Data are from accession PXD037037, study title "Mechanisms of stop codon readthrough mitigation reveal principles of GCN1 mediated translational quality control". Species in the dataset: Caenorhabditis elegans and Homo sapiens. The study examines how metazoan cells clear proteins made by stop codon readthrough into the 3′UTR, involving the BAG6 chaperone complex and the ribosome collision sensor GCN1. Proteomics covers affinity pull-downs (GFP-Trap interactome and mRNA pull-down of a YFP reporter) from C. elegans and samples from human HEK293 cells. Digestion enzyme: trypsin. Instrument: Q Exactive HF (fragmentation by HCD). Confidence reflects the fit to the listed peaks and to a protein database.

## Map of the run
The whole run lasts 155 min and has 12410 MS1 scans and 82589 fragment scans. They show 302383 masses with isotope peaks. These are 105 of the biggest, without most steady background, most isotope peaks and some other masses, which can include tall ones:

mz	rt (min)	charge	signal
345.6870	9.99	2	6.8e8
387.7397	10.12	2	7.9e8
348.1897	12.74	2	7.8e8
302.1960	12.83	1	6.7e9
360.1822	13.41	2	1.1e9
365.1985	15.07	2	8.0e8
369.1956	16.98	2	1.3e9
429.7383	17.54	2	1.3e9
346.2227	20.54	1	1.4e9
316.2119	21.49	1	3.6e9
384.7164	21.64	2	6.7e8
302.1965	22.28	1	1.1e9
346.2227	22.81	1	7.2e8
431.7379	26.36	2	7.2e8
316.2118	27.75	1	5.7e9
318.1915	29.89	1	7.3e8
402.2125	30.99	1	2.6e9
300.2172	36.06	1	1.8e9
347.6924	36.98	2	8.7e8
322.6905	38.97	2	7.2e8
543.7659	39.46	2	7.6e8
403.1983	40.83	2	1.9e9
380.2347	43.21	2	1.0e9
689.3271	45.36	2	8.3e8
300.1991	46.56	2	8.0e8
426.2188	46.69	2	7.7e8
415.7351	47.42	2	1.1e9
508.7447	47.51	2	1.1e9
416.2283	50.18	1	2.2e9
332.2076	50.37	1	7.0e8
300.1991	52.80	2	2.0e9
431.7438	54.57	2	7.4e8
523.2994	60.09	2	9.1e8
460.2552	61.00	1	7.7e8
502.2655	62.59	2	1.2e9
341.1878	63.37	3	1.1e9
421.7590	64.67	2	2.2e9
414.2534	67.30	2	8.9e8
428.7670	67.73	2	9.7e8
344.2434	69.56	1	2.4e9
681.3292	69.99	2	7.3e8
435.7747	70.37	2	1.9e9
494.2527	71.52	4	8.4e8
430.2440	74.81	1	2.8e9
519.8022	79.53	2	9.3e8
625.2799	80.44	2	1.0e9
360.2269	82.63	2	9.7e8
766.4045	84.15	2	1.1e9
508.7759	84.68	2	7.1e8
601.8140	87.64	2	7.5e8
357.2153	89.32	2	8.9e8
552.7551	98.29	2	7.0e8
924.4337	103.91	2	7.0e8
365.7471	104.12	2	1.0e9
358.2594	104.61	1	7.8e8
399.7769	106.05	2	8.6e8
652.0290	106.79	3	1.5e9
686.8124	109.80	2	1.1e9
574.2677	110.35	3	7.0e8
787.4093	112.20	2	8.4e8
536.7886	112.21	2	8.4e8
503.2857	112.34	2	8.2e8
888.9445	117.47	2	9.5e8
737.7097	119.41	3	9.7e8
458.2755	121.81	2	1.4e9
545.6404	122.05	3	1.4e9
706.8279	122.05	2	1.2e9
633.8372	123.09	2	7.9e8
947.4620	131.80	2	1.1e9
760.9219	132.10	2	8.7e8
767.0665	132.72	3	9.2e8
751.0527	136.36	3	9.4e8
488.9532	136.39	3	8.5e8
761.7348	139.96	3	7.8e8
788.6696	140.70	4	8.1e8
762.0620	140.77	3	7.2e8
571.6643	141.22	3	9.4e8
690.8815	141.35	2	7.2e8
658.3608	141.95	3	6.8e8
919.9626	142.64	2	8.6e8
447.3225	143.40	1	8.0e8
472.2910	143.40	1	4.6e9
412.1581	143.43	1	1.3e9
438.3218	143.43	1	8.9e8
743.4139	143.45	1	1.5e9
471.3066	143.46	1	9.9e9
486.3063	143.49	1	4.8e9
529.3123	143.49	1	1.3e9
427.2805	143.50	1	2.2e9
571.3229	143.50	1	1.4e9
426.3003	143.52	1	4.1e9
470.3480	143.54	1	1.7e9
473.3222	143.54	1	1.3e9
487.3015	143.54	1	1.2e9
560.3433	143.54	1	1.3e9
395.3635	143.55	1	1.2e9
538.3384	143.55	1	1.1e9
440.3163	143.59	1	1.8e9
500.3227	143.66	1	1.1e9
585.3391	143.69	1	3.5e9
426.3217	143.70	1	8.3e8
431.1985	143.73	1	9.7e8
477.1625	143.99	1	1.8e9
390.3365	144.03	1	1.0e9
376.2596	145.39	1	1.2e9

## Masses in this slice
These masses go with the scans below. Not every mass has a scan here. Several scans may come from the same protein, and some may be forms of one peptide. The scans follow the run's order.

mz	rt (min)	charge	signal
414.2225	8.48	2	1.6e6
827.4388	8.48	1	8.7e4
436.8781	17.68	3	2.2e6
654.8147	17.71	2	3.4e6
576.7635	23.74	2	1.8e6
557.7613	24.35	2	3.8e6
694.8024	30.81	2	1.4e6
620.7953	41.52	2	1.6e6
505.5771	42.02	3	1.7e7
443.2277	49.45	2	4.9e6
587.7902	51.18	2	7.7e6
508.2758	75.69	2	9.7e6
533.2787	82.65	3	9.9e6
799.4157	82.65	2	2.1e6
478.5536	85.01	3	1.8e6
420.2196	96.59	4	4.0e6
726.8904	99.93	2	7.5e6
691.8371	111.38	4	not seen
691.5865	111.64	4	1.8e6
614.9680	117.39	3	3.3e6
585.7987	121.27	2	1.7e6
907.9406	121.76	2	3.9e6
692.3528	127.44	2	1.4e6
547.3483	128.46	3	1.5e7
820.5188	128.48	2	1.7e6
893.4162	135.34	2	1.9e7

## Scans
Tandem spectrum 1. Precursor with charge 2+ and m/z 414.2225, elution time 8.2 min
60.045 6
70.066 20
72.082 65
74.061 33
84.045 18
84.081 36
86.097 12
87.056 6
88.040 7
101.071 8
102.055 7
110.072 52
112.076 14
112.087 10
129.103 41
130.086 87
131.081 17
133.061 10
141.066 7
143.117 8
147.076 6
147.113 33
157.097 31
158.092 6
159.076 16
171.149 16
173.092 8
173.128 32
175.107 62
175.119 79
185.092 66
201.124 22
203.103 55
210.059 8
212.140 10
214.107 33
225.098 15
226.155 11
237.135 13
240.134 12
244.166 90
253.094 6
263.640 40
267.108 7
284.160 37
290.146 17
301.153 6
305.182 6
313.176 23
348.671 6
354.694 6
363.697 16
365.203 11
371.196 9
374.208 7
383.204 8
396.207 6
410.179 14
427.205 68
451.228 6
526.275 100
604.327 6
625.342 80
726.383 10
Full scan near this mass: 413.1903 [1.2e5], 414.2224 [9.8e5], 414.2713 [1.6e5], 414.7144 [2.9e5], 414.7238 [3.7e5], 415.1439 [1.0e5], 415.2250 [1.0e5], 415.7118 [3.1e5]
First choice: TTVVHDR
Assignment confidence: 99%
Next best: none found
From: Low-density lipoprotein receptor-related protein (lrp-1, Q04833)
Assigned peaks:
60.045 6 ?
70.066 20 ?
72.082 65 imm. V
74.061 33 a1
84.045 18 ?
84.081 36 ?
86.097 12 ?
87.056 6 ?
88.040 7 imm. D
101.071 8 ?
102.055 7 ?
110.072 52 imm. H
112.076 14 ?
112.087 10 imm. R-NH3
129.103 41 ?
130.086 87 ?
131.081 17 ?
133.061 10 ?
141.066 7 ?
143.117 8 ?
147.076 6 ?
147.113 33 ?
157.097 31 ?
158.092 6 y1-NH3
159.076 16 ?
171.149 16 ?
173.092 8 ?
173.128 32 int(TV-CO)
175.107 62 a2
175.119 79 y1
185.092 66 b2-H2O
201.124 22 int(TV)
203.103 55 b2
210.059 8 ?
212.140 10 ?
214.107 33 ?
225.098 15 int(HD-CO)
226.155 11 ?
237.135 13 int(VH)
240.134 12 ?
244.166 90 ?
253.094 6 int(HD)
263.640 40 y4++
267.108 7 ?
284.160 37 b3-H2O
290.146 17 y2
301.153 6 ?
305.182 6 ?
313.176 23 y5++
348.671 6 ?
354.694 6 y6-H2O++
363.697 16 y6++
365.203 11 ?
371.196 9 ?
374.208 7 ?
383.204 8 ?
396.207 6 ?
410.179 14 y3-NH3
427.205 68 y3
451.228 6 int(VVHD)
526.275 100 y4
604.327 6 ?
625.342 80 y5
726.383 10 y6

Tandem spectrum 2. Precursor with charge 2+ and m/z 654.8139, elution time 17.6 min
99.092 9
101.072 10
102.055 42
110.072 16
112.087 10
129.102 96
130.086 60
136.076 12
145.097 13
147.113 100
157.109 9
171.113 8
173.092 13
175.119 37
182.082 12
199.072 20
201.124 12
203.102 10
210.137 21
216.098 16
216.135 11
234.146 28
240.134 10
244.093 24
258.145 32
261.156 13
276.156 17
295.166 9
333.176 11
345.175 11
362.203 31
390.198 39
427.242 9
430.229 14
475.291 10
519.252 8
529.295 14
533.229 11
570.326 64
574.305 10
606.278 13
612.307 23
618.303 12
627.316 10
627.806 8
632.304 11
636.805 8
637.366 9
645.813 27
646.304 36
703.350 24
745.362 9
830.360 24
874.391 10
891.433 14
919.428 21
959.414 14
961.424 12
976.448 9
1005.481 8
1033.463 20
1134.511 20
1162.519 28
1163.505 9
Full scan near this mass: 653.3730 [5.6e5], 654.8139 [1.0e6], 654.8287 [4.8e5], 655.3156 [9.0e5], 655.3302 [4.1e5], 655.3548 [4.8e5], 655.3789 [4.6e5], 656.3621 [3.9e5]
First choice: RAAQFESEGGEK
Assignment confidence: 99%
Next best: none found
From: Histone deacetylase 1 (hda-1, O17695)
Assigned peaks:
99.092 9 ?
101.072 10 imm. Q
102.055 42 imm. E
110.072 16 ?
112.087 10 imm. R-NH3
129.102 96 y1-H2O
130.086 60 y1-NH3
136.076 12 ?
145.097 13 ?
147.113 100 y1
157.109 9 ?
171.113 8 ?
173.092 13 ?
175.119 37 ?
182.082 12 ?
199.072 20 ?
201.124 12 ?
203.102 10 ?
210.137 21 b2-H2O
216.098 16 ?
216.135 11 ?
234.146 28 ?
240.134 10 ?
244.093 24 int(EGG)
258.145 32 y2-H2O
261.156 13 ?
276.156 17 y2
295.166 9 ?
333.176 11 y3
345.175 11 ?
362.203 31 ?
390.198 39 y4
427.242 9 b4
430.229 14 ?
475.291 10 ?
519.252 8 ?
529.295 14 ?
533.229 11 ?
570.326 64 ?
574.305 10 b5
606.278 13 y6
612.307 23 ?
618.303 12 ?
627.316 10 ?
627.806 8 ?
632.304 11 ?
636.805 8 ?
637.366 9 ?
645.813 27 precursor-H2O++
646.304 36 precursor-NH3++
703.350 24 b6
745.362 9 ?
830.360 24 ?
874.391 10 ?
891.433 14 a8
919.428 21 b8
959.414 14 b9-NH3
961.424 12 ?
976.448 9 b9
1005.481 8 a10
1033.463 20 b10
1134.511 20 y11-H2O
1162.519 28 b11
1163.505 9 ?

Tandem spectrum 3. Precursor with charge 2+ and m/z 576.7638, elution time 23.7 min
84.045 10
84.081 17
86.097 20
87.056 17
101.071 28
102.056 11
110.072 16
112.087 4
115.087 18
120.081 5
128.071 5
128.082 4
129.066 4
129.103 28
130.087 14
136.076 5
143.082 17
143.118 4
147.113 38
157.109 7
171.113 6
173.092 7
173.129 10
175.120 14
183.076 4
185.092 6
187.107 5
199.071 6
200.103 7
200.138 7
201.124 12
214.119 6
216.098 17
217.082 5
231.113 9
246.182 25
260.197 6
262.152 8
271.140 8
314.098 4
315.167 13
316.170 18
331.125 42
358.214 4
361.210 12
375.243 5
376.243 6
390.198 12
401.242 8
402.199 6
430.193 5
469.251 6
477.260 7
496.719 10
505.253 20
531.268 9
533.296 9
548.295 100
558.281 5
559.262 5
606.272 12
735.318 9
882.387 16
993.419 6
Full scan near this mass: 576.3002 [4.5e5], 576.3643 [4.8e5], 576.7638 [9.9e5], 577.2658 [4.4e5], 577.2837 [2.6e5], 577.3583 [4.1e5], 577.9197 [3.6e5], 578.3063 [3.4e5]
Against scan 2, this peptide measures about 156.10 Da lighter. Shared peaks include that scan's y1, y4 and y6. Moved by the same mass: scan 2's b4 to 271.140 (b3 here).
First choice: AAQFESEGGEK
Assignment confidence: 99%
Next best: none found
From: Histone deacetylase 1 (hda-1, O17695)
Assigned peaks:
84.045 10 imm. E-H2O
84.081 17 imm. K-NH3
86.097 20 ?
87.056 17 ?
101.071 28 imm. Q
102.056 11 imm. E
110.072 16 ?
112.087 4 ?
115.087 18 a2
120.081 5 imm. F
128.071 5 ?
128.082 4 ?
129.066 4 ?
129.103 28 y1-H2O
130.087 14 y1-NH3
136.076 5 ?
143.082 17 b2
143.118 4 ?
147.113 38 y1
157.109 7 ?
171.113 6 ?
173.092 7 ?
173.129 10 ?
175.120 14 ?
183.076 4 ?
185.092 6 ?
187.107 5 ?
199.071 6 ?
200.103 7 ?
200.138 7 ?
201.124 12 ?
214.119 6 ?
216.098 17 ?
217.082 5 ?
231.113 9 ?
246.182 25 ?
260.197 6 ?
262.152 8 ?
271.140 8 b3
314.098 4 ?
315.167 13 y3-H2O
316.170 18 ?
331.125 42 int(SEGG)
358.214 4 ?
361.210 12 ?
375.243 5 ?
376.243 6 ?
390.198 12 y4
401.242 8 ?
402.199 6 ?
430.193 5 ?
469.251 6 ?
477.260 7 ?
496.719 10 y9-H2O++
505.253 20 ?
531.268 9 ?
533.296 9 ?
548.295 100 ?
558.281 5 ?
559.262 5 ?
606.272 12 y6
735.318 9 y7
882.387 16 y8
993.419 6 y9-NH3

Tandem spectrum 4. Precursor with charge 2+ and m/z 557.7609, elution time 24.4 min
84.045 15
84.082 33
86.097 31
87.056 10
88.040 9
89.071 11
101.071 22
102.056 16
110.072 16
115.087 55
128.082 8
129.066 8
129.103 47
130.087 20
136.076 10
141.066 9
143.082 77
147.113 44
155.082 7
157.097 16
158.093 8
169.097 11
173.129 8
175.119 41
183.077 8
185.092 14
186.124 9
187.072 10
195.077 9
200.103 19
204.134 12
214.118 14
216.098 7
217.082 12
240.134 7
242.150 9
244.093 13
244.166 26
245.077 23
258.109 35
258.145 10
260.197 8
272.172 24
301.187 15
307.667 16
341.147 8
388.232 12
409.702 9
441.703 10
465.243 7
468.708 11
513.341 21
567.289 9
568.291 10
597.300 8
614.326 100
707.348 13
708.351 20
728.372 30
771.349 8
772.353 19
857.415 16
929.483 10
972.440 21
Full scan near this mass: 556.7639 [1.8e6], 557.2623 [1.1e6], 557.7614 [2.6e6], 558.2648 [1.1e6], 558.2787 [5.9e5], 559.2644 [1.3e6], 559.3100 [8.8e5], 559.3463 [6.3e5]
First choice: AADENPENVR
Assignment confidence: 99%
Next best: none found
From: Trehalose-phosphatase (gob-1, Q9XTQ5)
Assigned peaks:
84.045 15 imm. E-H2O
84.082 33 ?
86.097 31 ?
87.056 10 imm. N
88.040 9 imm. D
89.071 11 ?
101.071 22 ?
102.056 16 imm. E
110.072 16 ?
115.087 55 a2
128.082 8 ?
129.066 8 ?
129.103 47 ?
130.087 20 ?
136.076 10 ?
141.066 9 ?
143.082 77 b2
147.113 44 ?
155.082 7 ?
157.097 16 ?
158.093 8 y1-NH3
169.097 11 ?
173.129 8 ?
175.119 41 y1
183.077 8 ?
185.092 14 ?
186.124 9 ?
187.072 10 ?
195.077 9 ?
200.103 19 ?
204.134 12 ?
214.118 14 ?
216.098 7 ?
217.082 12 ?
240.134 7 ?
242.150 9 ?
244.093 13 ?
244.166 26 ?
245.077 23 ?
258.109 35 b3
258.145 10 ?
260.197 8 ?
272.172 24 ?
301.187 15 ?
307.667 16 y5++
341.147 8 int(ENP)
388.232 12 y3
409.702 9 ?
441.703 10 ?
465.243 7 ?
468.708 11 ?
513.341 21 ?
567.289 9 ?
568.291 10 ?
597.300 8 y5-NH3
614.326 100 y5
707.348 13 ?
708.351 20 ?
728.372 30 y6
771.349 8 ?
772.353 19 ?
857.415 16 y7
929.483 10 ?
972.440 21 y8

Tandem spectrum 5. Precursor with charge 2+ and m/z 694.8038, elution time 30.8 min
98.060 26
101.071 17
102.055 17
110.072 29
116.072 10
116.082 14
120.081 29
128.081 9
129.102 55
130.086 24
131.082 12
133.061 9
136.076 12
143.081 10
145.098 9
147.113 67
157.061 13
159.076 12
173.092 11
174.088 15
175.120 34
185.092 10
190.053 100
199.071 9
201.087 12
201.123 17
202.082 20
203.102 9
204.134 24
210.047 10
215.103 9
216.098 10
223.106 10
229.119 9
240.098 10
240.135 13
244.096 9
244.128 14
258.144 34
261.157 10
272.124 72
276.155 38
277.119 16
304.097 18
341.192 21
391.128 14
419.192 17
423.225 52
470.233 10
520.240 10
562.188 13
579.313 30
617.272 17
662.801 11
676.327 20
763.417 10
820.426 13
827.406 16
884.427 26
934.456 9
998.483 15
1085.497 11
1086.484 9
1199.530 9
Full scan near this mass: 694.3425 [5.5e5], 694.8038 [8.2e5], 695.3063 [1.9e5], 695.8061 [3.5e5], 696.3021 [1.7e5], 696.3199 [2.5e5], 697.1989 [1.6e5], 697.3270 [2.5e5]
First choice: (ac)-M(ox)NSNGPLM(ox)EHGK
Assignment confidence: 99%
Next best: none found
From: Histone deacetylase 1 (hda-1, O17695)
Assigned peaks:
98.060 26 ?
101.071 17 ?
102.055 17 imm. E
110.072 29 imm. H
116.072 10 ?
116.082 14 ?
120.081 29 ?
128.081 9 ?
129.102 55 y1-H2O
130.086 24 y1-NH3
131.082 12 ?
133.061 9 ?
136.076 12 ?
143.081 10 ?
145.098 9 ?
147.113 67 y1
157.061 13 ?
159.076 12 ?
173.092 11 ?
174.088 15 ?
175.120 34 ?
185.092 10 ?
190.053 100 b1
199.071 9 ?
201.087 12 ?
201.123 17 ?
202.082 20 ?
203.102 9 ?
204.134 24 y2
210.047 10 ?
215.103 9 ?
216.098 10 ?
223.106 10 ?
229.119 9 ?
240.098 10 b2-CH4SO
240.135 13 ?
244.096 9 ?
244.128 14 ?
258.144 34 ?
261.157 10 ?
272.124 72 ?
276.155 38 ?
277.119 16 ?
304.097 18 b2
341.192 21 y3
391.128 14 b3
419.192 17 ?
423.225 52 ?
470.233 10 y4
520.240 10 ?
562.188 13 b5
579.313 30 ?
617.272 17 y5
662.801 11 precursor-CH4SO++
676.327 20 ?
763.417 10 ?
820.426 13 y8-CH4SO
827.406 16 y7
884.427 26 y8
934.456 9 ?
998.483 15 y9
1085.497 11 y10
1086.484 9 ?
1199.530 9 y11

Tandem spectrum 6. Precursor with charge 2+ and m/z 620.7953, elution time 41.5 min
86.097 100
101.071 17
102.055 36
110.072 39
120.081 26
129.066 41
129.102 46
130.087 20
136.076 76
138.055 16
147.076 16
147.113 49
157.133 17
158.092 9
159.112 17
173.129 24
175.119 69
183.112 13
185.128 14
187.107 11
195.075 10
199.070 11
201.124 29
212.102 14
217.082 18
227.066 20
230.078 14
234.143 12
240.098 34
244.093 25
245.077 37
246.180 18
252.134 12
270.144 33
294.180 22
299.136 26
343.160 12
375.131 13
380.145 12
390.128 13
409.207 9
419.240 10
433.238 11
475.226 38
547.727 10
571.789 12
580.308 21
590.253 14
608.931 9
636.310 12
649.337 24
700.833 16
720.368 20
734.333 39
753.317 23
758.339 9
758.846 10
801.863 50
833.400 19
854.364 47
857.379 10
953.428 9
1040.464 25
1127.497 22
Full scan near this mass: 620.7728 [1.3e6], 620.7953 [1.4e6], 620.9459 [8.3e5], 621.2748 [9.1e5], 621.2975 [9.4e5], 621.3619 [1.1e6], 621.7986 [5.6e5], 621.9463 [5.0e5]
First choice: ISSVTYDGQDR
Assignment confidence: 99%
Next best: none found
From: Low-density lipoprotein receptor-related protein (lrp-1, Q04833)
Assigned peaks:
86.097 100 imm. L/I
101.071 17 imm. Q
102.055 36 ?
110.072 39 ?
120.081 26 ?
129.066 41 ?
129.102 46 ?
130.087 20 ?
136.076 76 imm. Y
138.055 16 ?
147.076 16 ?
147.113 49 ?
157.133 17 ?
158.092 9 y1-NH3
159.112 17 ?
173.129 24 a2
175.119 69 y1
183.112 13 b2-H2O
185.128 14 ?
187.107 11 ?
195.075 10 ?
199.070 11 ?
201.124 29 b2
212.102 14 ?
217.082 18 ?
227.066 20 ?
230.078 14 ?
234.143 12 ?
240.098 34 ?
244.093 25 ?
245.077 37 ?
246.180 18 ?
252.134 12 ?
270.144 33 b3-H2O
294.180 22 ?
299.136 26 ?
343.160 12 ?
375.131 13 ?
380.145 12 int(TYD)
390.128 13 ?
409.207 9 ?
419.240 10 ?
433.238 11 ?
475.226 38 y4
547.727 10 ?
571.789 12 ?
580.308 21 ?
590.253 14 y5
608.931 9 ?
636.310 12 ?
649.337 24 ?
700.833 16 ?
720.368 20 ?
734.333 39 ?
753.317 23 y6
758.339 9 ?
758.846 10 ?
801.863 50 ?
833.400 19 ?
854.364 47 y7
857.379 10 ?
953.428 9 y8
1040.464 25 y9
1127.497 22 y10

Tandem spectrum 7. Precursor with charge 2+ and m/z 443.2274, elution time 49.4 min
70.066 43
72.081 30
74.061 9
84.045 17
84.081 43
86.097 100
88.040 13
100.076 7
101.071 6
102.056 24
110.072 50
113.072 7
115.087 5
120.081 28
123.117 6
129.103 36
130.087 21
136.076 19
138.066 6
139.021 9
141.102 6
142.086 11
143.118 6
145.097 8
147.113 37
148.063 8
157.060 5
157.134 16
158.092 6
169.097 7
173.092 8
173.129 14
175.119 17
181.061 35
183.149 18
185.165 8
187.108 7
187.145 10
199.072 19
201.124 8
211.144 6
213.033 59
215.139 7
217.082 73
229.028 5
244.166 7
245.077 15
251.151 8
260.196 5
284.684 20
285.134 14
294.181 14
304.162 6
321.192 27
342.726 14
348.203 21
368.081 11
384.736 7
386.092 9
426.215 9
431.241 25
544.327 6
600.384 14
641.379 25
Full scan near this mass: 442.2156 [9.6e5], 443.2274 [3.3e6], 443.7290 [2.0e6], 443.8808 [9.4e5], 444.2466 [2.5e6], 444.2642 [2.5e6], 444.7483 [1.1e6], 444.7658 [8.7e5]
First choice: DEPLHFK
Assignment confidence: 98%
Next best: none found
From: Ceramide kinase 1 (cerk-1, Q9TZI1)
Assigned peaks:
70.066 43 imm. P
72.081 30 ?
74.061 9 ?
84.045 17 imm. E-H2O
84.081 43 imm. K-NH3
86.097 100 imm. L/I
88.040 13 a1
100.076 7 ?
101.071 6 ?
102.056 24 imm. E
110.072 50 imm. H
113.072 7 ?
115.087 5 ?
120.081 28 imm. F
123.117 6 ?
129.103 36 y1-H2O
130.087 21 y1-NH3
136.076 19 ?
138.066 6 ?
139.021 9 ?
141.102 6 ?
142.086 11 ?
143.118 6 ?
145.097 8 ?
147.113 37 y1
148.063 8 ?
157.060 5 ?
157.134 16 ?
158.092 6 ?
169.097 7 ?
173.092 8 ?
173.129 14 ?
175.119 17 ?
181.061 35 ?
183.149 18 int(PL-CO)
185.165 8 ?
187.108 7 ?
187.145 10 ?
199.072 19 ?
201.124 8 ?
211.144 6 int(PL)
213.033 59 ?
215.139 7 ?
217.082 73 a2
229.028 5 ?
244.166 7 ?
245.077 15 b2
251.151 8 int(LH)
260.196 5 ?
284.684 20 ?
285.134 14 int(HF)
294.181 14 y2
304.162 6 ?
321.192 27 y5++
342.726 14 ?
348.203 21 int(PLH)
368.081 11 ?
384.736 7 ?
386.092 9 ?
426.215 9 ?
431.241 25 y3
544.327 6 y4
600.384 14 ?
641.379 25 y5

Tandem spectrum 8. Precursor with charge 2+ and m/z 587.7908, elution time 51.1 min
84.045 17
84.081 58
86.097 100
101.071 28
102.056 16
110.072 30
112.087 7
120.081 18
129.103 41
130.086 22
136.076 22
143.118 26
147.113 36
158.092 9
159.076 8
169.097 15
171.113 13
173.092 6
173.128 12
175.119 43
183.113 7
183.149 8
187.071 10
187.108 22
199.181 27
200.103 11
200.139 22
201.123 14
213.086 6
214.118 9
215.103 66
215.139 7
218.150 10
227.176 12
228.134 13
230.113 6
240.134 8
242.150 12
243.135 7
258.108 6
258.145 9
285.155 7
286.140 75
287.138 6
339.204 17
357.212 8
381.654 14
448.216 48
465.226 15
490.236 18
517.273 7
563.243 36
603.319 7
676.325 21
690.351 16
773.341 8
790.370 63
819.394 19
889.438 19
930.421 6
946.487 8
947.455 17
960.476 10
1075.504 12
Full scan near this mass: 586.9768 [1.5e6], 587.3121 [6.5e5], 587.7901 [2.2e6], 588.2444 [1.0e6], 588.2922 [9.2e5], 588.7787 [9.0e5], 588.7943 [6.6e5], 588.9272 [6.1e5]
First choice: VDAVNIDGSER
Assignment confidence: 99%
Next best: none found
From: Low-density lipoprotein receptor-related protein (lrp-1, Q04833)
Assigned peaks:
84.045 17 imm. E-H2O
84.081 58 ?
86.097 100 imm. L/I
101.071 28 ?
102.056 16 imm. E
110.072 30 ?
112.087 7 imm. R-NH3
120.081 18 ?
129.103 41 ?
130.086 22 ?
136.076 22 ?
143.118 26 int(AV-CO)
147.113 36 ?
158.092 9 y1-NH3
159.076 8 int(DA-CO)
169.097 15 ?
171.113 13 int(AV)
173.092 6 ?
173.128 12 ?
175.119 43 y1
183.113 7 ?
183.149 8 ?
187.071 10 int(DA)
187.108 22 a2
199.181 27 ?
200.103 11 ?
200.139 22 int(NI-CO)
201.123 14 ?
213.086 6 ?
214.118 9 int(VN)
215.103 66 b2
215.139 7 ?
218.150 10 ?
227.176 12 ?
228.134 13 int(NI)
230.113 6 ?
240.134 8 ?
242.150 12 ?
243.135 7 ?
258.108 6 ?
258.145 9 a3
285.155 7 int(AVN)
286.140 75 b3
287.138 6 y2-NH3
339.204 17 ?
357.212 8 ?
381.654 14 ?
448.216 48 y4
465.226 15 ?
490.236 18 ?
517.273 7 ?
563.243 36 y5
603.319 7 ?
676.325 21 y6
690.351 16 ?
773.341 8 y7-NH3
790.370 63 y7
819.394 19 ?
889.438 19 y8
930.421 6 ?
946.487 8 ?
947.455 17 ?
960.476 10 y9
1075.504 12 y10
Likely interfering peptide: ILQESLGGNSR (2+, m/z 587.32): 227.176: b2, 490.236: y5, 603.319: y6, 690.351: y7, 819.394: y8, 947.455: y9

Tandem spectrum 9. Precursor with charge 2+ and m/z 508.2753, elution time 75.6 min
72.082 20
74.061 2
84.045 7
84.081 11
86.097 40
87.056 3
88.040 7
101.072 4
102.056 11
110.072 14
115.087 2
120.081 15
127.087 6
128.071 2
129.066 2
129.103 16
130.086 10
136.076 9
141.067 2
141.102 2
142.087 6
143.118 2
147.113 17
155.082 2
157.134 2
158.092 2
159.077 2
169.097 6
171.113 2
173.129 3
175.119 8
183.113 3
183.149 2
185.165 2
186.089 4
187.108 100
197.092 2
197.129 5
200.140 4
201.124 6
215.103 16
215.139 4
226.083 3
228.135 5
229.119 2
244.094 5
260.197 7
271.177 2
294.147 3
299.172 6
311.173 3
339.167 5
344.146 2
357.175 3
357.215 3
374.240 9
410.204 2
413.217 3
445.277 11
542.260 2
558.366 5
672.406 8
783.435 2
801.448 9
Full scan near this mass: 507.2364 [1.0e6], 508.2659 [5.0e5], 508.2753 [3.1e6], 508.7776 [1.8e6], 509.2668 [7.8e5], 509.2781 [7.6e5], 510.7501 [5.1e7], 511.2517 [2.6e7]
First choice: DVENLANIK
Assignment confidence: 99%
Next best: none found
From: Low-density lipoprotein receptor-related protein (lrp-1, Q04833)
Assigned peaks:
72.082 20 imm. V
74.061 2 ?
84.045 7 imm. E-H2O
84.081 11 imm. K-NH3
86.097 40 imm. L/I
87.056 3 imm. N
88.040 7 a1
101.072 4 ?
102.056 11 imm. E
110.072 14 ?
115.087 2 ?
120.081 15 ?
127.087 6 ?
128.071 2 ?
129.066 2 ?
129.103 16 y1-H2O
130.086 10 y1-NH3
136.076 9 ?
141.067 2 ?
141.102 2 ?
142.087 6 ?
143.118 2 ?
147.113 17 y1
155.082 2 ?
157.134 2 ?
158.092 2 int(AN-CO)
159.077 2 ?
169.097 6 ?
171.113 2 ?
173.129 3 ?
175.119 8 ?
183.113 3 ?
183.149 2 ?
185.165 2 ?
186.089 4 int(AN)
187.108 100 a2
197.092 2 b2-H2O
197.129 5 ?
200.140 4 int(NL-CO)
201.124 6 int(VE-CO)
215.103 16 b2
215.139 4 ?
226.083 3 int(EN-H2O)
228.135 5 int(NL)
229.119 2 int(VE)
244.094 5 int(EN)
260.197 7 y2
271.177 2 ?
294.147 3 ?
299.172 6 int(NLA)
311.173 3 ?
339.167 5 int(ENL-H2O)
344.146 2 b3
357.175 3 int(ENL)
357.215 3 y3-NH3
374.240 9 y3
410.204 2 ?
413.217 3 int(NLAN)
445.277 11 y4
542.260 2 ?
558.366 5 y5
672.406 8 y6
783.435 2 y7-H2O
801.448 9 y7

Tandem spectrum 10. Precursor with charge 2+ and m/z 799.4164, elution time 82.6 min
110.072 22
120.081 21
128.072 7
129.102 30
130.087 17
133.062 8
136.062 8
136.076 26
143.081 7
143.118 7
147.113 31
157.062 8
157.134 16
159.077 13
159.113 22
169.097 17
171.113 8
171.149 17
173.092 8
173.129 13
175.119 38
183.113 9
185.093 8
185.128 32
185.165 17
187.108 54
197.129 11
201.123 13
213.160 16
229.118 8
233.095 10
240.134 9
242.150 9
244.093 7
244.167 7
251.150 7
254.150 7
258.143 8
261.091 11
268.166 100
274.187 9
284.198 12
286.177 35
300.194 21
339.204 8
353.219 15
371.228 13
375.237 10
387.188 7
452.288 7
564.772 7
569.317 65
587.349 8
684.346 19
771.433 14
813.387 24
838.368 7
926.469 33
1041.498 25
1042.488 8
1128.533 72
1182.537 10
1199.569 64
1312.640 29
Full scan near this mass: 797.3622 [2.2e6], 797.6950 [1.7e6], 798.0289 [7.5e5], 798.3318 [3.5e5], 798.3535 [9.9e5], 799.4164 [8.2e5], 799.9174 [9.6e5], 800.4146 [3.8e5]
First choice: VSVLASDLEDGHTVR
Assignment confidence: 99%
Next best: none found
From: Low-density lipoprotein receptor-related protein (lrp-1, Q04833)
Assigned peaks:
110.072 22 imm. H
120.081 21 ?
128.072 7 ?
129.102 30 ?
130.087 17 ?
133.062 8 ?
136.062 8 ?
136.076 26 ?
143.081 7 ?
143.118 7 ?
147.113 31 ?
157.062 8 ?
157.134 16 int(LA-CO)
159.077 13 int(AS)
159.113 22 a2
169.097 17 b2-H2O
171.113 8 ?
171.149 17 ?
173.092 8 ?
173.129 13 int(TV-CO)
175.119 38 y1
183.113 9 int(TV-H2O)
185.093 8 ?
185.128 32 int(LA)
185.165 17 int(VL-CO)
187.108 54 b2
197.129 11 ?
201.123 13 int(TV)
213.160 16 int(VL)
229.118 8 int(DL)
233.095 10 ?
240.134 9 ?
242.150 9 ?
244.093 7 ?
244.167 7 ?
251.150 7 ?
254.150 7 ?
258.143 8 ?
261.091 11 ?
268.166 100 b3-H2O
274.187 9 y2
284.198 12 int(VLA)
286.177 35 b3
300.194 21 int(SVL)
339.204 8 ?
353.219 15 ?
371.228 13 int(SVLA)
375.237 10 y3
387.188 7 int(LASD)
452.288 7 b5-H2O
564.772 7 y10++
569.317 65 y5
587.349 8 ?
684.346 19 y6
771.433 14 ?
813.387 24 y7
838.368 7 ?
926.469 33 y8
1041.498 25 y9
1042.488 8 ?
1128.533 72 y10
1182.537 10 y11-NH3
1199.569 64 y11
1312.640 29 y12

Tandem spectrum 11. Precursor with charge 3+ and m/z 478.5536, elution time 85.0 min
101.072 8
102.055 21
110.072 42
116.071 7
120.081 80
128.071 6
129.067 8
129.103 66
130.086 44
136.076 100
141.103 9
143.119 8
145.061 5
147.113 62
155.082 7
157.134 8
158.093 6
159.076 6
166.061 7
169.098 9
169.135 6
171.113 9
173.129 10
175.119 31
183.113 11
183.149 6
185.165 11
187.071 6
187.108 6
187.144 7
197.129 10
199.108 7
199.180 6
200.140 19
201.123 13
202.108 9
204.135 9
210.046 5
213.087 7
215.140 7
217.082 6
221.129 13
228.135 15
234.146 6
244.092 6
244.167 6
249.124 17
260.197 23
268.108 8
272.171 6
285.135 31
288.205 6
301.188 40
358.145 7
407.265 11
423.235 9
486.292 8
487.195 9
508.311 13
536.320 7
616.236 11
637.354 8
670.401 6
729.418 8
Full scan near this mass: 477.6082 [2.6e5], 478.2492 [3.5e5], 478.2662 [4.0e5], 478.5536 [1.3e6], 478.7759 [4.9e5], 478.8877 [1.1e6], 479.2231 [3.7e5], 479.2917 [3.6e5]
First choice: FHSDEYM(ox)TFLK
Assignment confidence: 99%
Next best: none found
From: Histone deacetylase 1 (hda-1, O17695)
Assigned peaks:
101.072 8 ?
102.055 21 imm. E
110.072 42 imm. H
116.071 7 ?
120.081 80 imm. F
128.071 6 ?
129.067 8 ?
129.103 66 y1-H2O
130.086 44 y1-NH3
136.076 100 imm. Y
141.103 9 ?
143.119 8 ?
145.061 5 ?
147.113 62 y1
155.082 7 ?
157.134 8 ?
158.093 6 ?
159.076 6 ?
166.061 7 ?
169.098 9 ?
169.135 6 ?
171.113 9 ?
173.129 10 ?
175.119 31 ?
183.113 11 ?
183.149 6 ?
185.165 11 ?
187.071 6 ?
187.108 6 ?
187.144 7 ?
197.129 10 ?
199.108 7 ?
199.180 6 ?
200.140 19 ?
201.123 13 ?
202.108 9 ?
204.135 9 y3++
210.046 5 ?
213.087 7 ?
215.140 7 ?
217.082 6 ?
221.129 13 int(TF-CO)
228.135 15 ?
234.146 6 ?
244.092 6 ?
244.167 6 ?
249.124 17 int(TF)
260.197 23 y2
268.108 8 ?
272.171 6 ?
285.135 31 b2
288.205 6 ?
301.188 40 ?
358.145 7 ?
407.265 11 y3
423.235 9 ?
486.292 8 ?
487.195 9 b4
508.311 13 y4
536.320 7 ?
616.236 11 b5
637.354 8 ?
670.401 6 ?
729.418 8 ?

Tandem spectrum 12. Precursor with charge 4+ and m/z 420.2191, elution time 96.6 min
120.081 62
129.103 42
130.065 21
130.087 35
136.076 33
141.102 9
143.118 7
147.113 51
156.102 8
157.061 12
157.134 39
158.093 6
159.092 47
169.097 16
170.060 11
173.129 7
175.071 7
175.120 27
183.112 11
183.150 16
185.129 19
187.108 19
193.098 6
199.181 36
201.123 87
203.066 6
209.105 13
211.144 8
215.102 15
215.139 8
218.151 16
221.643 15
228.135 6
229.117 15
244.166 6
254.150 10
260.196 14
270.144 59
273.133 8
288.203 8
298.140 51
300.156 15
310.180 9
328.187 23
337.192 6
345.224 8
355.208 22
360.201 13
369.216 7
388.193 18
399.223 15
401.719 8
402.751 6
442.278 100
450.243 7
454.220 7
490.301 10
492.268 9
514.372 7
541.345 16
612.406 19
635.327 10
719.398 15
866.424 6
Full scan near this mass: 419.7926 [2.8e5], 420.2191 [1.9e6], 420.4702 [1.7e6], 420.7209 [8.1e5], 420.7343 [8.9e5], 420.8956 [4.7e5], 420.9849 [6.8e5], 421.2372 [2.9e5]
First choice: VDIAINWM(ox)GGLHHAK
Assignment confidence: 99%
Next best: none found
From: Histone deacetylase 1 (hda-1, O17695)
Assigned peaks:
120.081 62 ?
129.103 42 y1-H2O
130.065 21 ?
130.087 35 y1-NH3
136.076 33 ?
141.102 9 ?
143.118 7 ?
147.113 51 y1
156.102 8 ?
157.061 12 ?
157.134 39 ?
158.093 6 ?
159.092 47 imm. W
169.097 16 ?
170.060 11 ?
173.129 7 ?
175.071 7 ?
175.120 27 ?
183.112 11 ?
183.150 16 ?
185.129 19 ?
187.108 19 a2
193.098 6 ?
199.181 36 ?
201.123 87 y2-NH3
203.066 6 ?
209.105 13 ?
211.144 8 ?
215.102 15 b2
215.139 8 ?
218.151 16 y2
221.643 15 ?
228.135 6 int(GGL)
229.117 15 ?
244.166 6 ?
254.150 10 ?
260.196 14 ?
270.144 59 ?
273.133 8 ?
288.203 8 ?
298.140 51 ?
300.156 15 int(DIA)
310.180 9 b3-H2O
328.187 23 b3
337.192 6 ?
345.224 8 ?
355.208 22 y3
360.201 13 y7++
369.216 7 ?
388.193 18 ?
399.223 15 b4
401.719 8 ?
402.751 6 ?
442.278 100 ?
450.243 7 ?
454.220 7 ?
490.301 10 ?
492.268 9 y4
514.372 7 ?
541.345 16 ?
612.406 19 ?
635.327 10 ?
719.398 15 y7
866.424 6 y8

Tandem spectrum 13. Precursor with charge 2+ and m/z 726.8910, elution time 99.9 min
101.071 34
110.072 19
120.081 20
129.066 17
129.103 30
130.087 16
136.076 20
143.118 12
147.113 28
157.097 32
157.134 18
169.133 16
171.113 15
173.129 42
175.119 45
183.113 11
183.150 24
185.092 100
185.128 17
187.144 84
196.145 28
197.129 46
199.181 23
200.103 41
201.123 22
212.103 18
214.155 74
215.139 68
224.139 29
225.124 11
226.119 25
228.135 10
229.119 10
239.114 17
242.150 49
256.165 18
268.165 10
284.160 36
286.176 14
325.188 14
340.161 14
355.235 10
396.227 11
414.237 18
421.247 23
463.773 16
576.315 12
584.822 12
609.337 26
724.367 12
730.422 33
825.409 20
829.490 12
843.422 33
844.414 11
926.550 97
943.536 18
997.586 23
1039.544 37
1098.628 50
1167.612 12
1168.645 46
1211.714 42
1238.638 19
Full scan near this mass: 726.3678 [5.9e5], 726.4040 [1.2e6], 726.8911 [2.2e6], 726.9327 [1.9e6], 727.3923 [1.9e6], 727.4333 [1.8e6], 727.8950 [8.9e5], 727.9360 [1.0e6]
First choice: TLAQITTDSAIYR
Assignment confidence: 99%
Next best: none found
From: Low-density lipoprotein receptor-related protein (lrp-1, Q04833)
Assigned peaks:
101.071 34 imm. Q
110.072 19 ?
120.081 20 ?
129.066 17 ?
129.103 30 ?
130.087 16 ?
136.076 20 imm. Y
143.118 12 ?
147.113 28 ?
157.097 32 ?
157.134 18 ?
169.133 16 ?
171.113 15 ?
173.129 42 ?
175.119 45 y1
183.113 11 ?
183.150 24 ?
185.092 100 ?
185.128 17 ?
187.144 84 a2
196.145 28 ?
197.129 46 b2-H2O
199.181 23 ?
200.103 41 ?
201.123 22 ?
212.103 18 ?
214.155 74 ?
215.139 68 b2
224.139 29 ?
225.124 11 ?
226.119 25 ?
228.135 10 ?
229.119 10 ?
239.114 17 ?
242.150 49 ?
256.165 18 ?
268.165 10 b3-H2O
284.160 36 ?
286.176 14 b3
325.188 14 ?
340.161 14 ?
355.235 10 ?
396.227 11 b4-H2O
414.237 18 b4
421.247 23 ?
463.773 16 ?
576.315 12 ?
584.822 12 ?
609.337 26 y5
724.367 12 y6
730.422 33 ?
825.409 20 y7
829.490 12 ?
843.422 33 ?
844.414 11 ?
926.550 97 ?
943.536 18 ?
997.586 23 ?
1039.544 37 y9
1098.628 50 ?
1167.612 12 y10
1168.645 46 ?
1211.714 42 ?
1238.638 19 y11
Likely interfering peptide: QIITAPVQSQVIR (2+, m/z 726.93): 242.150: b2, 355.235: b3, 730.422: y6, 829.490: y7, 926.550: y8, 997.586: y9, 1098.628: y10, 1211.714: y11

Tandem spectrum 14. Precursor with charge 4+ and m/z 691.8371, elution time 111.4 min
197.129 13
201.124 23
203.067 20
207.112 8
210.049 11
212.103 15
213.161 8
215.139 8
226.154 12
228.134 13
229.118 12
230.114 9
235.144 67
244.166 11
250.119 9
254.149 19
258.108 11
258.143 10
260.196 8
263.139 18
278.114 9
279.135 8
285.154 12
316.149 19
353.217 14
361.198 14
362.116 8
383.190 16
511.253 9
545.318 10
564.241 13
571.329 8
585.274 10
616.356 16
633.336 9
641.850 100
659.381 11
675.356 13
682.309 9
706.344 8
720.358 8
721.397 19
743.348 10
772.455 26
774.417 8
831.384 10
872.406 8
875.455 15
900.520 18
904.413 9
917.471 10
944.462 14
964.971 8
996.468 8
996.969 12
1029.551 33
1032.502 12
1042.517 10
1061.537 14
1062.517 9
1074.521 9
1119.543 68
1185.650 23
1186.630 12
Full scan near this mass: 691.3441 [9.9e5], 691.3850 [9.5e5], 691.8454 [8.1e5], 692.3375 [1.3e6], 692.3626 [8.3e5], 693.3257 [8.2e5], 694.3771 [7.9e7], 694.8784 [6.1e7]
First choice: SDIASAAGVALHGQNM(ox)YWTDNRLEK isolated at M+1
Assignment confidence: 90%
Next best: none found
From: Low-density lipoprotein receptor-related protein (lrp-1, Q04833)
Assigned peaks:
197.129 13 ?
201.124 23 ?
203.067 20 b2
207.112 8 ?
210.049 11 ?
212.103 15 ?
213.161 8 ?
215.139 8 ?
226.154 12 ?
228.134 13 ?
229.118 12 ?
230.114 9 ?
235.144 67 ?
244.166 11 ?
250.119 9 ?
254.149 19 ?
258.108 11 ?
258.143 10 y2-H2O
260.196 8 ?
263.139 18 ?
278.114 9 ?
279.135 8 ?
285.154 12 ?
316.149 19 b3
353.217 14 ?
361.198 14 ?
362.116 8 ?
383.190 16 ?
511.253 9 ?
545.318 10 ?
564.241 13 ?
571.329 8 ?
585.274 10 ?
616.356 16 ?
633.336 9 ?
641.850 100 ?
659.381 11 y5
675.356 13 ?
682.309 9 ?
706.344 8 ?
720.358 8 ?
721.397 19 ?
743.348 10 y11++
772.455 26 ?
774.417 8 y6
831.384 10 ?
872.406 8 ?
875.455 15 y7
900.520 18 ?
904.413 9 y14++
917.471 10 ?
944.462 14 ?
964.971 8 ?
996.468 8 y16++
996.969 12 y16++ 13C
1029.551 33 ?
1032.502 12 ?
1042.517 10 y18-CH4SO++
1061.537 14 y8
1062.517 9 ?
1074.521 9 y18++
1119.543 68 ?
1185.650 23 ?
1186.630 12 ?

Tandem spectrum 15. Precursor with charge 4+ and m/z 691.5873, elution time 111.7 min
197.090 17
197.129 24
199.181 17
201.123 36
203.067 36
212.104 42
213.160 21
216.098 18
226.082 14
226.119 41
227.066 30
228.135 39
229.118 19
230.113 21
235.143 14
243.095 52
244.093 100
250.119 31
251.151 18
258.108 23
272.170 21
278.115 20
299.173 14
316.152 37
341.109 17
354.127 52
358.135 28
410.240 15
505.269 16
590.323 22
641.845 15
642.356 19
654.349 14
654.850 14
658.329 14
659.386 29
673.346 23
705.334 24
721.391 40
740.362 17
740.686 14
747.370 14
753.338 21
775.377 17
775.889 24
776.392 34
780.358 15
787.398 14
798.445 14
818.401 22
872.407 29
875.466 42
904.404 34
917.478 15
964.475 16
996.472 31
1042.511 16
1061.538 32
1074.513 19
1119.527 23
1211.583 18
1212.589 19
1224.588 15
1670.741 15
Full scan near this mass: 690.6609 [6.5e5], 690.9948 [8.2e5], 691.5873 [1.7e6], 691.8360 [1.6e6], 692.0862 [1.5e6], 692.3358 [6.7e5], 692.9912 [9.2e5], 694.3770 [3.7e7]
First choice: SDIASAAGVALHGQNM(ox)YWTDNRLEK
Assignment confidence: 90%
Next best: none found
From: Low-density lipoprotein receptor-related protein (lrp-1, Q04833)
Assigned peaks:
197.090 17 ?
197.129 24 ?
199.181 17 ?
201.123 36 ?
203.067 36 b2
212.104 42 int(ASA-H2O)
213.160 21 ?
216.098 18 ?
226.082 14 ?
226.119 41 ?
227.066 30 ?
228.135 39 int(AGV)
229.118 19 ?
230.113 21 int(ASA)
235.143 14 ?
243.095 52 ?
244.093 100 ?
250.119 31 ?
251.151 18 ?
258.108 23 ?
272.170 21 ?
278.115 20 ?
299.173 14 int(AAGV)
316.152 37 b3
341.109 17 ?
354.127 52 ?
358.135 28 ?
410.240 15 ?
505.269 16 ?
590.323 22 ?
641.845 15 ?
642.356 19 y5-NH3
654.349 14 ?
654.850 14 ?
658.329 14 ?
659.386 29 y5
673.346 23 ?
705.334 24 ?
721.391 40 ?
740.362 17 y19+++
740.686 14 ?
747.370 14 ?
753.338 21 ?
775.377 17 ?
775.889 24 ?
776.392 34 ?
780.358 15 ?
787.398 14 ?
798.445 14 ?
818.401 22 ?
872.407 29 ?
875.466 42 y7
904.404 34 y14++
917.478 15 ?
964.475 16 y16-CH4SO++
996.472 31 y16++
1042.511 16 ?
1061.538 32 y8
1074.513 19 y18++
1119.527 23 ?
1211.583 18 ?
1212.589 19 ?
1224.588 15 y9
1670.741 15 y13

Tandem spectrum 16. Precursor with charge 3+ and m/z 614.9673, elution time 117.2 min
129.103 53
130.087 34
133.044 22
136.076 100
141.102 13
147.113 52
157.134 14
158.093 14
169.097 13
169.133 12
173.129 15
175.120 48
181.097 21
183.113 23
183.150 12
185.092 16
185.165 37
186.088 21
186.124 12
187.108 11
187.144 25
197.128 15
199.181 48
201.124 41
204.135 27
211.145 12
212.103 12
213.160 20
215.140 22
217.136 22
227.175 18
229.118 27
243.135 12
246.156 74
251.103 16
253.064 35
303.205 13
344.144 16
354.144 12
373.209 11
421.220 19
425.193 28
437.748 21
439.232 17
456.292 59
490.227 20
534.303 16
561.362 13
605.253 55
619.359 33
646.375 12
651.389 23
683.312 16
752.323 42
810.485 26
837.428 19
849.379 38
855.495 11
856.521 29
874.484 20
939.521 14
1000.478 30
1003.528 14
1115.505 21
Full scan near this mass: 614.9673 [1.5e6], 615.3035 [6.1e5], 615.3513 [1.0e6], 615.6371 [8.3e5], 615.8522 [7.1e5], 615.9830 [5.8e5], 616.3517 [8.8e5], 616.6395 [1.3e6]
First choice: ISHTIVLDDPFDEDAR
Assignment confidence: 99%
Next best: none found
From: Peptidyl-prolyl cis-trans isomerase sig-7 (sig-7, G5EEW6)
Assigned peaks:
129.103 53 ?
130.087 34 ?
133.044 22 ?
136.076 100 ?
141.102 13 ?
147.113 52 ?
157.134 14 ?
158.093 14 y1-NH3
169.097 13 ?
169.133 12 ?
173.129 15 a2
175.120 48 y1
181.097 21 y3++
183.113 23 b2-H2O
183.150 12 ?
185.092 16 ?
185.165 37 ?
186.088 21 ?
186.124 12 ?
187.108 11 ?
187.144 25 ?
197.128 15 ?
199.181 48 ?
201.124 41 b2
204.135 27 ?
211.145 12 ?
212.103 12 ?
213.160 20 ?
215.140 22 ?
217.136 22 ?
227.175 18 ?
229.118 27 ?
243.135 12 ?
246.156 74 y2
251.103 16 ?
253.064 35 ?
303.205 13 ?
344.144 16 int(LDD)
354.144 12 ?
373.209 11 ?
421.220 19 b4-H2O
425.193 28 y7++
437.748 21 ?
439.232 17 b4
456.292 59 ?
490.227 20 y4
534.303 16 b5-H2O
561.362 13 ?
605.253 55 y5
619.359 33 ?
646.375 12 ?
651.389 23 b6
683.312 16 ?
752.323 42 y6
810.485 26 ?
837.428 19 ?
849.379 38 y7
855.495 11 ?
856.521 29 ?
874.484 20 ?
939.521 14 ?
1000.478 30 ?
1003.528 14 ?
1115.505 21 ?

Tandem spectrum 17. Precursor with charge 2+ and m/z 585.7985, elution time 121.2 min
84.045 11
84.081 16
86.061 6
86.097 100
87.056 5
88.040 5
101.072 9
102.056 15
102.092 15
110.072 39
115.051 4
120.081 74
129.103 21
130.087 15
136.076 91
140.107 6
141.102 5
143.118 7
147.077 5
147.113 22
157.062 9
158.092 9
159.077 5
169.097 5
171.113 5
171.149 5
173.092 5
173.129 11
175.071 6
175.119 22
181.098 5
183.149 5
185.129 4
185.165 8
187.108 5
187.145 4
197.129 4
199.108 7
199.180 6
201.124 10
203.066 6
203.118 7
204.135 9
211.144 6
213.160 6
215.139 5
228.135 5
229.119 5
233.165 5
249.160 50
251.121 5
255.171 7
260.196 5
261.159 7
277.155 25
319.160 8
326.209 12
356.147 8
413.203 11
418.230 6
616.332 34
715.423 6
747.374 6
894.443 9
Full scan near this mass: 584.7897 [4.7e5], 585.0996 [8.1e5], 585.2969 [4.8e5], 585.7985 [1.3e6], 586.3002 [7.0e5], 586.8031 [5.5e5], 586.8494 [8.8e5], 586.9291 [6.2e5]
First choice: YLFMPTVDGK
Assignment confidence: 99%
Next best: none found
From: Neuroligin-like protein glit-1 (glit-1, Q20826)
Assigned peaks:
84.045 11 ?
84.081 16 imm. K-NH3
86.061 6 ?
86.097 100 imm. L/I
87.056 5 ?
88.040 5 imm. D
101.072 9 ?
102.056 15 ?
102.092 15 ?
110.072 39 ?
115.051 4 ?
120.081 74 imm. F
129.103 21 y1-H2O
130.087 15 y1-NH3
136.076 91 imm. Y
140.107 6 ?
141.102 5 ?
143.118 7 ?
147.077 5 ?
147.113 22 y1
157.062 9 ?
158.092 9 ?
159.077 5 ?
169.097 5 ?
171.113 5 int(PT-CO)
171.149 5 ?
173.092 5 ?
173.129 11 int(TV-CO)
175.071 6 ?
175.119 22 ?
181.098 5 int(PT-H2O)
183.149 5 ?
185.129 4 ?
185.165 8 ?
187.108 5 y2-NH3
187.145 4 ?
197.129 4 ?
199.108 7 int(PT)
199.180 6 ?
201.124 10 int(TV)
203.066 6 ?
203.118 7 ?
204.135 9 y2
211.144 6 ?
213.160 6 ?
215.139 5 ?
228.135 5 ?
229.119 5 ?
233.165 5 int(LF-CO)
249.160 50 a2
251.121 5 ?
255.171 7 ?
260.196 5 ?
261.159 7 int(LF)
277.155 25 b2
319.160 8 y3
326.209 12 ?
356.147 8 ?
413.203 11 int(PTVD)
418.230 6 y4
616.332 34 y6
715.423 6 ?
747.374 6 y7
894.443 9 y8

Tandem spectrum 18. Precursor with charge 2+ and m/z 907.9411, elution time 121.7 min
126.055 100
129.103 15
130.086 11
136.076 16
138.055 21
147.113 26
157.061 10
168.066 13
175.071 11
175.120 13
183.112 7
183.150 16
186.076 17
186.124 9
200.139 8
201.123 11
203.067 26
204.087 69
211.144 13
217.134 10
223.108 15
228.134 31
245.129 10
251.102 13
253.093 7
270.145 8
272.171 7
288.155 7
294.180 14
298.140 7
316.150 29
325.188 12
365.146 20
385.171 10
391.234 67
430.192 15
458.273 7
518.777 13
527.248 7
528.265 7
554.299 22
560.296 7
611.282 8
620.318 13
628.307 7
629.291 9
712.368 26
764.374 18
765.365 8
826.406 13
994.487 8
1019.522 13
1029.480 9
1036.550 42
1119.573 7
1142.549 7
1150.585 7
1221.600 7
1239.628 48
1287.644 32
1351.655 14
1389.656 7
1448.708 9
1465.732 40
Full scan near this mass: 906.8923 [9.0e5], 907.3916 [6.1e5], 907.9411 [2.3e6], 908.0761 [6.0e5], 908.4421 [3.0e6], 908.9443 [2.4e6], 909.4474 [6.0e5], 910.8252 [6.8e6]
First choice: SYNVPLM(ox)MVGGGGYTPR
Assignment confidence: 85%
Next best: anything else (confidence 15%)
From: Histone deacetylase 1 (hda-1, O17695)
Assigned peaks:
126.055 100 ?
129.103 15 ?
130.086 11 ?
136.076 16 imm. Y
138.055 21 ?
147.113 26 ?
157.061 10 ?
168.066 13 ?
175.071 11 ?
175.120 13 y1
183.112 7 ?
183.150 16 ?
186.076 17 ?
186.124 9 ?
200.139 8 ?
201.123 11 ?
203.067 26 ?
204.087 69 ?
211.144 13 ?
217.134 10 ?
223.108 15 a2
228.134 31 ?
245.129 10 ?
251.102 13 b2
253.093 7 ?
270.145 8 ?
272.171 7 y2
288.155 7 ?
294.180 14 ?
298.140 7 ?
316.150 29 ?
325.188 12 ?
365.146 20 b3
385.171 10 ?
391.234 67 ?
430.192 15 ?
458.273 7 ?
518.777 13 ?
527.248 7 ?
528.265 7 ?
554.299 22 ?
560.296 7 ?
611.282 8 ?
620.318 13 ?
628.307 7 ?
629.291 9 ?
712.368 26 ?
764.374 18 y8
765.365 8 ?
826.406 13 ?
994.487 8 y10
1019.522 13 ?
1029.480 9 ?
1036.550 42 ?
1119.573 7 ?
1142.549 7 ?
1150.585 7 ?
1221.600 7 ?
1239.628 48 ?
1287.644 32 ?
1351.655 14 y13
1389.656 7 ?
1448.708 9 ?
1465.732 40 ?

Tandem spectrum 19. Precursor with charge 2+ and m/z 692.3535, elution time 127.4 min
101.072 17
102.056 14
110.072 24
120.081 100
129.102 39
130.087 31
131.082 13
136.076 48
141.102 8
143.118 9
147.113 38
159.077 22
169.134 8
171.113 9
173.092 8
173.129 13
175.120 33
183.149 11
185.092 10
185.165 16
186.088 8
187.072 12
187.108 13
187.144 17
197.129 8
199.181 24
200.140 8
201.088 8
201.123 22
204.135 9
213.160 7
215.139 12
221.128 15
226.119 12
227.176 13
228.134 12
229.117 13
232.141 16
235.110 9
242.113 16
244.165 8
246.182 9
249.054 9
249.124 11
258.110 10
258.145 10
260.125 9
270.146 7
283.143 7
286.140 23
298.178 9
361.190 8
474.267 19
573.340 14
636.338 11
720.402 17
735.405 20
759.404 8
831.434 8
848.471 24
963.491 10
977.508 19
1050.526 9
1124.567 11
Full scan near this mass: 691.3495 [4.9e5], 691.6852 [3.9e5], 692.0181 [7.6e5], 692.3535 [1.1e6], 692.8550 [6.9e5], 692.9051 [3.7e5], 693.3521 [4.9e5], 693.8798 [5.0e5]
First choice: SATFEQFVLEGR
Assignment confidence: 99%
Next best: none found
From: Teneurin-1 (ten-1, G5EGQ6)
Assigned peaks:
101.072 17 imm. Q
102.056 14 imm. E
110.072 24 ?
120.081 100 imm. F
129.102 39 ?
130.087 31 ?
131.082 13 a2
136.076 48 ?
141.102 8 ?
143.118 9 ?
147.113 38 ?
159.077 22 b2
169.134 8 ?
171.113 9 ?
173.092 8 ?
173.129 13 ?
175.120 33 y1
183.149 11 ?
185.092 10 ?
185.165 16 ?
186.088 8 ?
187.072 12 ?
187.108 13 ?
187.144 17 ?
197.129 8 ?
199.181 24 ?
200.140 8 ?
201.088 8 ?
201.123 22 ?
204.135 9 ?
213.160 7 ?
215.139 12 ?
221.128 15 ?
226.119 12 ?
227.176 13 ?
228.134 12 ?
229.117 13 ?
232.141 16 y2
235.110 9 ?
242.113 16 b3-H2O
244.165 8 ?
246.182 9 ?
249.054 9 ?
249.124 11 ?
258.110 10 ?
258.145 10 ?
260.125 9 b3
270.146 7 ?
283.143 7 ?
286.140 23 ?
298.178 9 ?
361.190 8 y3
474.267 19 y4
573.340 14 y5
636.338 11 ?
720.402 17 y6
735.405 20 ?
759.404 8 ?
831.434 8 y7-NH3
848.471 24 y7
963.491 10 ?
977.508 19 y8
1050.526 9 ?
1124.567 11 y9

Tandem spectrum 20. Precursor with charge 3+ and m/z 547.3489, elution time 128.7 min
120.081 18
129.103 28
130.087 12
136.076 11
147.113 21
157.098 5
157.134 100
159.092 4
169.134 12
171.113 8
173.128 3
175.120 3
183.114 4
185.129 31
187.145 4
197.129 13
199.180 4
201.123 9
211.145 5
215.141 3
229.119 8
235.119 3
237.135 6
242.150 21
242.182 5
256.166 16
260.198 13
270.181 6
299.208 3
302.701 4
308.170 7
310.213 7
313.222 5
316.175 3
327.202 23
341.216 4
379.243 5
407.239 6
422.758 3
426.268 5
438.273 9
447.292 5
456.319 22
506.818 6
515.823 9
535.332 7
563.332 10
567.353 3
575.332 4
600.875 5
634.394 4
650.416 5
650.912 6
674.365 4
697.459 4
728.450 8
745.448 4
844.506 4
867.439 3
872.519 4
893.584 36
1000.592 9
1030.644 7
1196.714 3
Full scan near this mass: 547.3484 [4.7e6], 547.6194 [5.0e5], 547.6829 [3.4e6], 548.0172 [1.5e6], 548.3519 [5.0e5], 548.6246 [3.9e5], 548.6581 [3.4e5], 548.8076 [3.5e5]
First choice: ALGVVAVHPVLQPVIK
Assignment confidence: 99%
Next best: none found
From: Low-density lipoprotein receptor-related protein (lrp-1, Q04833)
Assigned peaks:
120.081 18 ?
129.103 28 y1-H2O
130.087 12 y1-NH3
136.076 11 ?
147.113 21 y1
157.098 5 int(GV)
157.134 100 a2
159.092 4 ?
169.134 12 int(PV-CO)
171.113 8 int(LG)
173.128 3 ?
175.120 3 ?
183.114 4 ?
185.129 31 b2
187.145 4 ?
197.129 13 int(PV)
199.180 4 ?
201.123 9 ?
211.145 5 ?
215.141 3 ?
229.119 8 ?
235.119 3 int(HP)
237.135 6 int(VH)
242.150 21 b3
242.182 5 ?
256.166 16 int(GVV)
260.198 13 y2
270.181 6 int(LGV)
299.208 3 ?
302.701 4 ?
308.170 7 int(AVH)
310.213 7 int(PVL)
313.222 5 a4
316.175 3 ?
327.202 23 int(GVVA)
341.216 4 b4
379.243 5 ?
407.239 6 int(VAVH)
422.758 3 b9++
426.268 5 ?
438.273 9 int(PVLQ)
447.292 5 y8++
456.319 22 y4
506.818 6 ?
515.823 9 y9++
535.332 7 ?
563.332 10 ?
567.353 3 y5-NH3
575.332 4 ?
600.875 5 y11++
634.394 4 int(PVLQPV)
650.416 5 y12++
650.912 6 ?
674.365 4 ?
697.459 4 y6
728.450 8 y14++
745.448 4 ?
844.506 4 b9
867.439 3 ?
872.519 4 ?
893.584 36 y8
1000.592 9 ?
1030.644 7 y9
1196.714 3 ?

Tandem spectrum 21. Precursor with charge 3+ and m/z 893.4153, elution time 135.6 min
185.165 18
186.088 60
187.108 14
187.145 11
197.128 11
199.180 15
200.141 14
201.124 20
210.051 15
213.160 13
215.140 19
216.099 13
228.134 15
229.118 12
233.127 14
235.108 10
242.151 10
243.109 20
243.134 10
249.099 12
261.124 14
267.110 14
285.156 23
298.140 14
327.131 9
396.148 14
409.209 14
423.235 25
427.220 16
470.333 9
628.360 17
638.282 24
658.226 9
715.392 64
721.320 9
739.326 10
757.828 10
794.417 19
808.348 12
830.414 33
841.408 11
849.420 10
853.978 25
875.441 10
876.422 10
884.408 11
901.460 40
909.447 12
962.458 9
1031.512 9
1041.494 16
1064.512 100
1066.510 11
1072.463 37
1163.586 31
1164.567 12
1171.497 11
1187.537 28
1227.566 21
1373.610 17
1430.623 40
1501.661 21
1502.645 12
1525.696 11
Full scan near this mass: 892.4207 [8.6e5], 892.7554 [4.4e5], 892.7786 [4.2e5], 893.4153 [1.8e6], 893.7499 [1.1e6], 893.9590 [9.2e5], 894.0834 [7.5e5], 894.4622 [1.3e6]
First choice: EHEEITSMDVTNQVYADSPWAVR isolated at M+1
Assignment confidence: 99%
Next best: none found
From: Beta-lactamase-like protein 2 homolog (Y53F4B.39, Q95Q18)
Assigned peaks:
185.165 18 ?
186.088 60 ?
187.108 14 ?
187.145 11 ?
197.128 11 ?
199.180 15 ?
200.141 14 ?
201.124 20 ?
210.051 15 ?
213.160 13 ?
215.140 19 ?
216.099 13 ?
228.134 15 ?
229.118 12 ?
233.127 14 ?
235.108 10 ?
242.151 10 ?
243.109 20 ?
243.134 10 ?
249.099 12 b2-H2O
261.124 14 ?
267.110 14 b2
285.156 23 ?
298.140 14 ?
327.131 9 ?
396.148 14 b3
409.209 14 ?
423.235 25 ?
427.220 16 ?
470.333 9 ?
628.360 17 y5
638.282 24 b5
658.226 9 ?
715.392 64 y6
721.320 9 b6-H2O
739.326 10 b6
757.828 10 b13++
794.417 19 ?
808.348 12 b7-H2O
830.414 33 y7
841.408 11 ?
849.420 10 ?
853.978 25 ?
875.441 10 ?
876.422 10 ?
884.408 11 ?
901.460 40 y8
909.447 12 ?
962.458 9 ?
1031.512 9 ?
1041.494 16 ?
1064.512 100 y9
1066.510 11 ?
1072.463 37 ?
1163.586 31 y10
1164.567 12 ?
1171.497 11 b10
1187.537 28 ?
1227.566 21 ?
1373.610 17 ?
1430.623 40 ?
1501.661 21 ?
1502.645 12 ?
1525.696 11 ?

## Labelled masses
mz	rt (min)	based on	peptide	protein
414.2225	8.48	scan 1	TTVVHDR	lrp-1
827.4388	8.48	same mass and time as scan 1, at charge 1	TTVVHDR	lrp-1
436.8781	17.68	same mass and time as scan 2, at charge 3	RAAQFESEGGEK	hda-1
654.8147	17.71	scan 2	RAAQFESEGGEK	hda-1
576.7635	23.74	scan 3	AAQFESEGGEK	hda-1
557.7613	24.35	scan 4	AADENPENVR	gob-1
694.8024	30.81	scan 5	(ac)-M(ox)NSNGPLM(ox)EHGK	hda-1
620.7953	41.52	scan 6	ISSVTYDGQDR	lrp-1
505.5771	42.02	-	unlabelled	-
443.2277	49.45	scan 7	DEPLHFK	cerk-1
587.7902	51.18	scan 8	VDAVNIDGSER	lrp-1
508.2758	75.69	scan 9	DVENLANIK	lrp-1
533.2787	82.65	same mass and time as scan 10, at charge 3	VSVLASDLEDGHTVR	lrp-1
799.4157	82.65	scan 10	VSVLASDLEDGHTVR	lrp-1
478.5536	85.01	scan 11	FHSDEYM(ox)TFLK	hda-1
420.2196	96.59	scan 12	VDIAINWM(ox)GGLHHAK	hda-1
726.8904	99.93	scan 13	TLAQITTDSAIYR	lrp-1
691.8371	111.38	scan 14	SDIASAAGVALHGQNM(ox)YWTDNRLEK isolated at M+1	lrp-1
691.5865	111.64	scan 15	SDIASAAGVALHGQNM(ox)YWTDNRLEK	lrp-1
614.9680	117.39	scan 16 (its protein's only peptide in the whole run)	ISHTIVLDDPFDEDAR	sig-7 (rests on one peptide)
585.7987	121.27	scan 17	YLFMPTVDGK	glit-1
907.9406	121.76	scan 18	SYNVPLM(ox)MVGGGGYTPR	hda-1
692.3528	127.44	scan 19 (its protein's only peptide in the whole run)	SATFEQFVLEGR	ten-1 (rests on one peptide)
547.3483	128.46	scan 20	ALGVVAVHPVLQPVIK	lrp-1
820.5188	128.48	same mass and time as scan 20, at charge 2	ALGVVAVHPVLQPVIK	lrp-1
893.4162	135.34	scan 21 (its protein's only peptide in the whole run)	EHEEITSMDVTNQVYADSPWAVR isolated at M+1	Y53F4B.39 (rests on one peptide)

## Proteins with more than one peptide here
- Scans 1, 6, 8, 9, 10, 13, 14, 15 and 20: 8 peptides of Low-density lipoprotein receptor-related protein (lrp-1, Q04833). These scans cover residues 1732-1747, 1852-1864, 2002-2012, 2063-2071, 2331-2355, 4400-4417 and 4451-4465 of its 4753 residues.
- Scans 2, 3, 5, 11, 12 and 18: 6 peptides of Histone deacetylase 1 (hda-1, O17695). These scans cover residues 1-12, 71-81, 133-147, 294-310 and 445-456 of its 461 residues.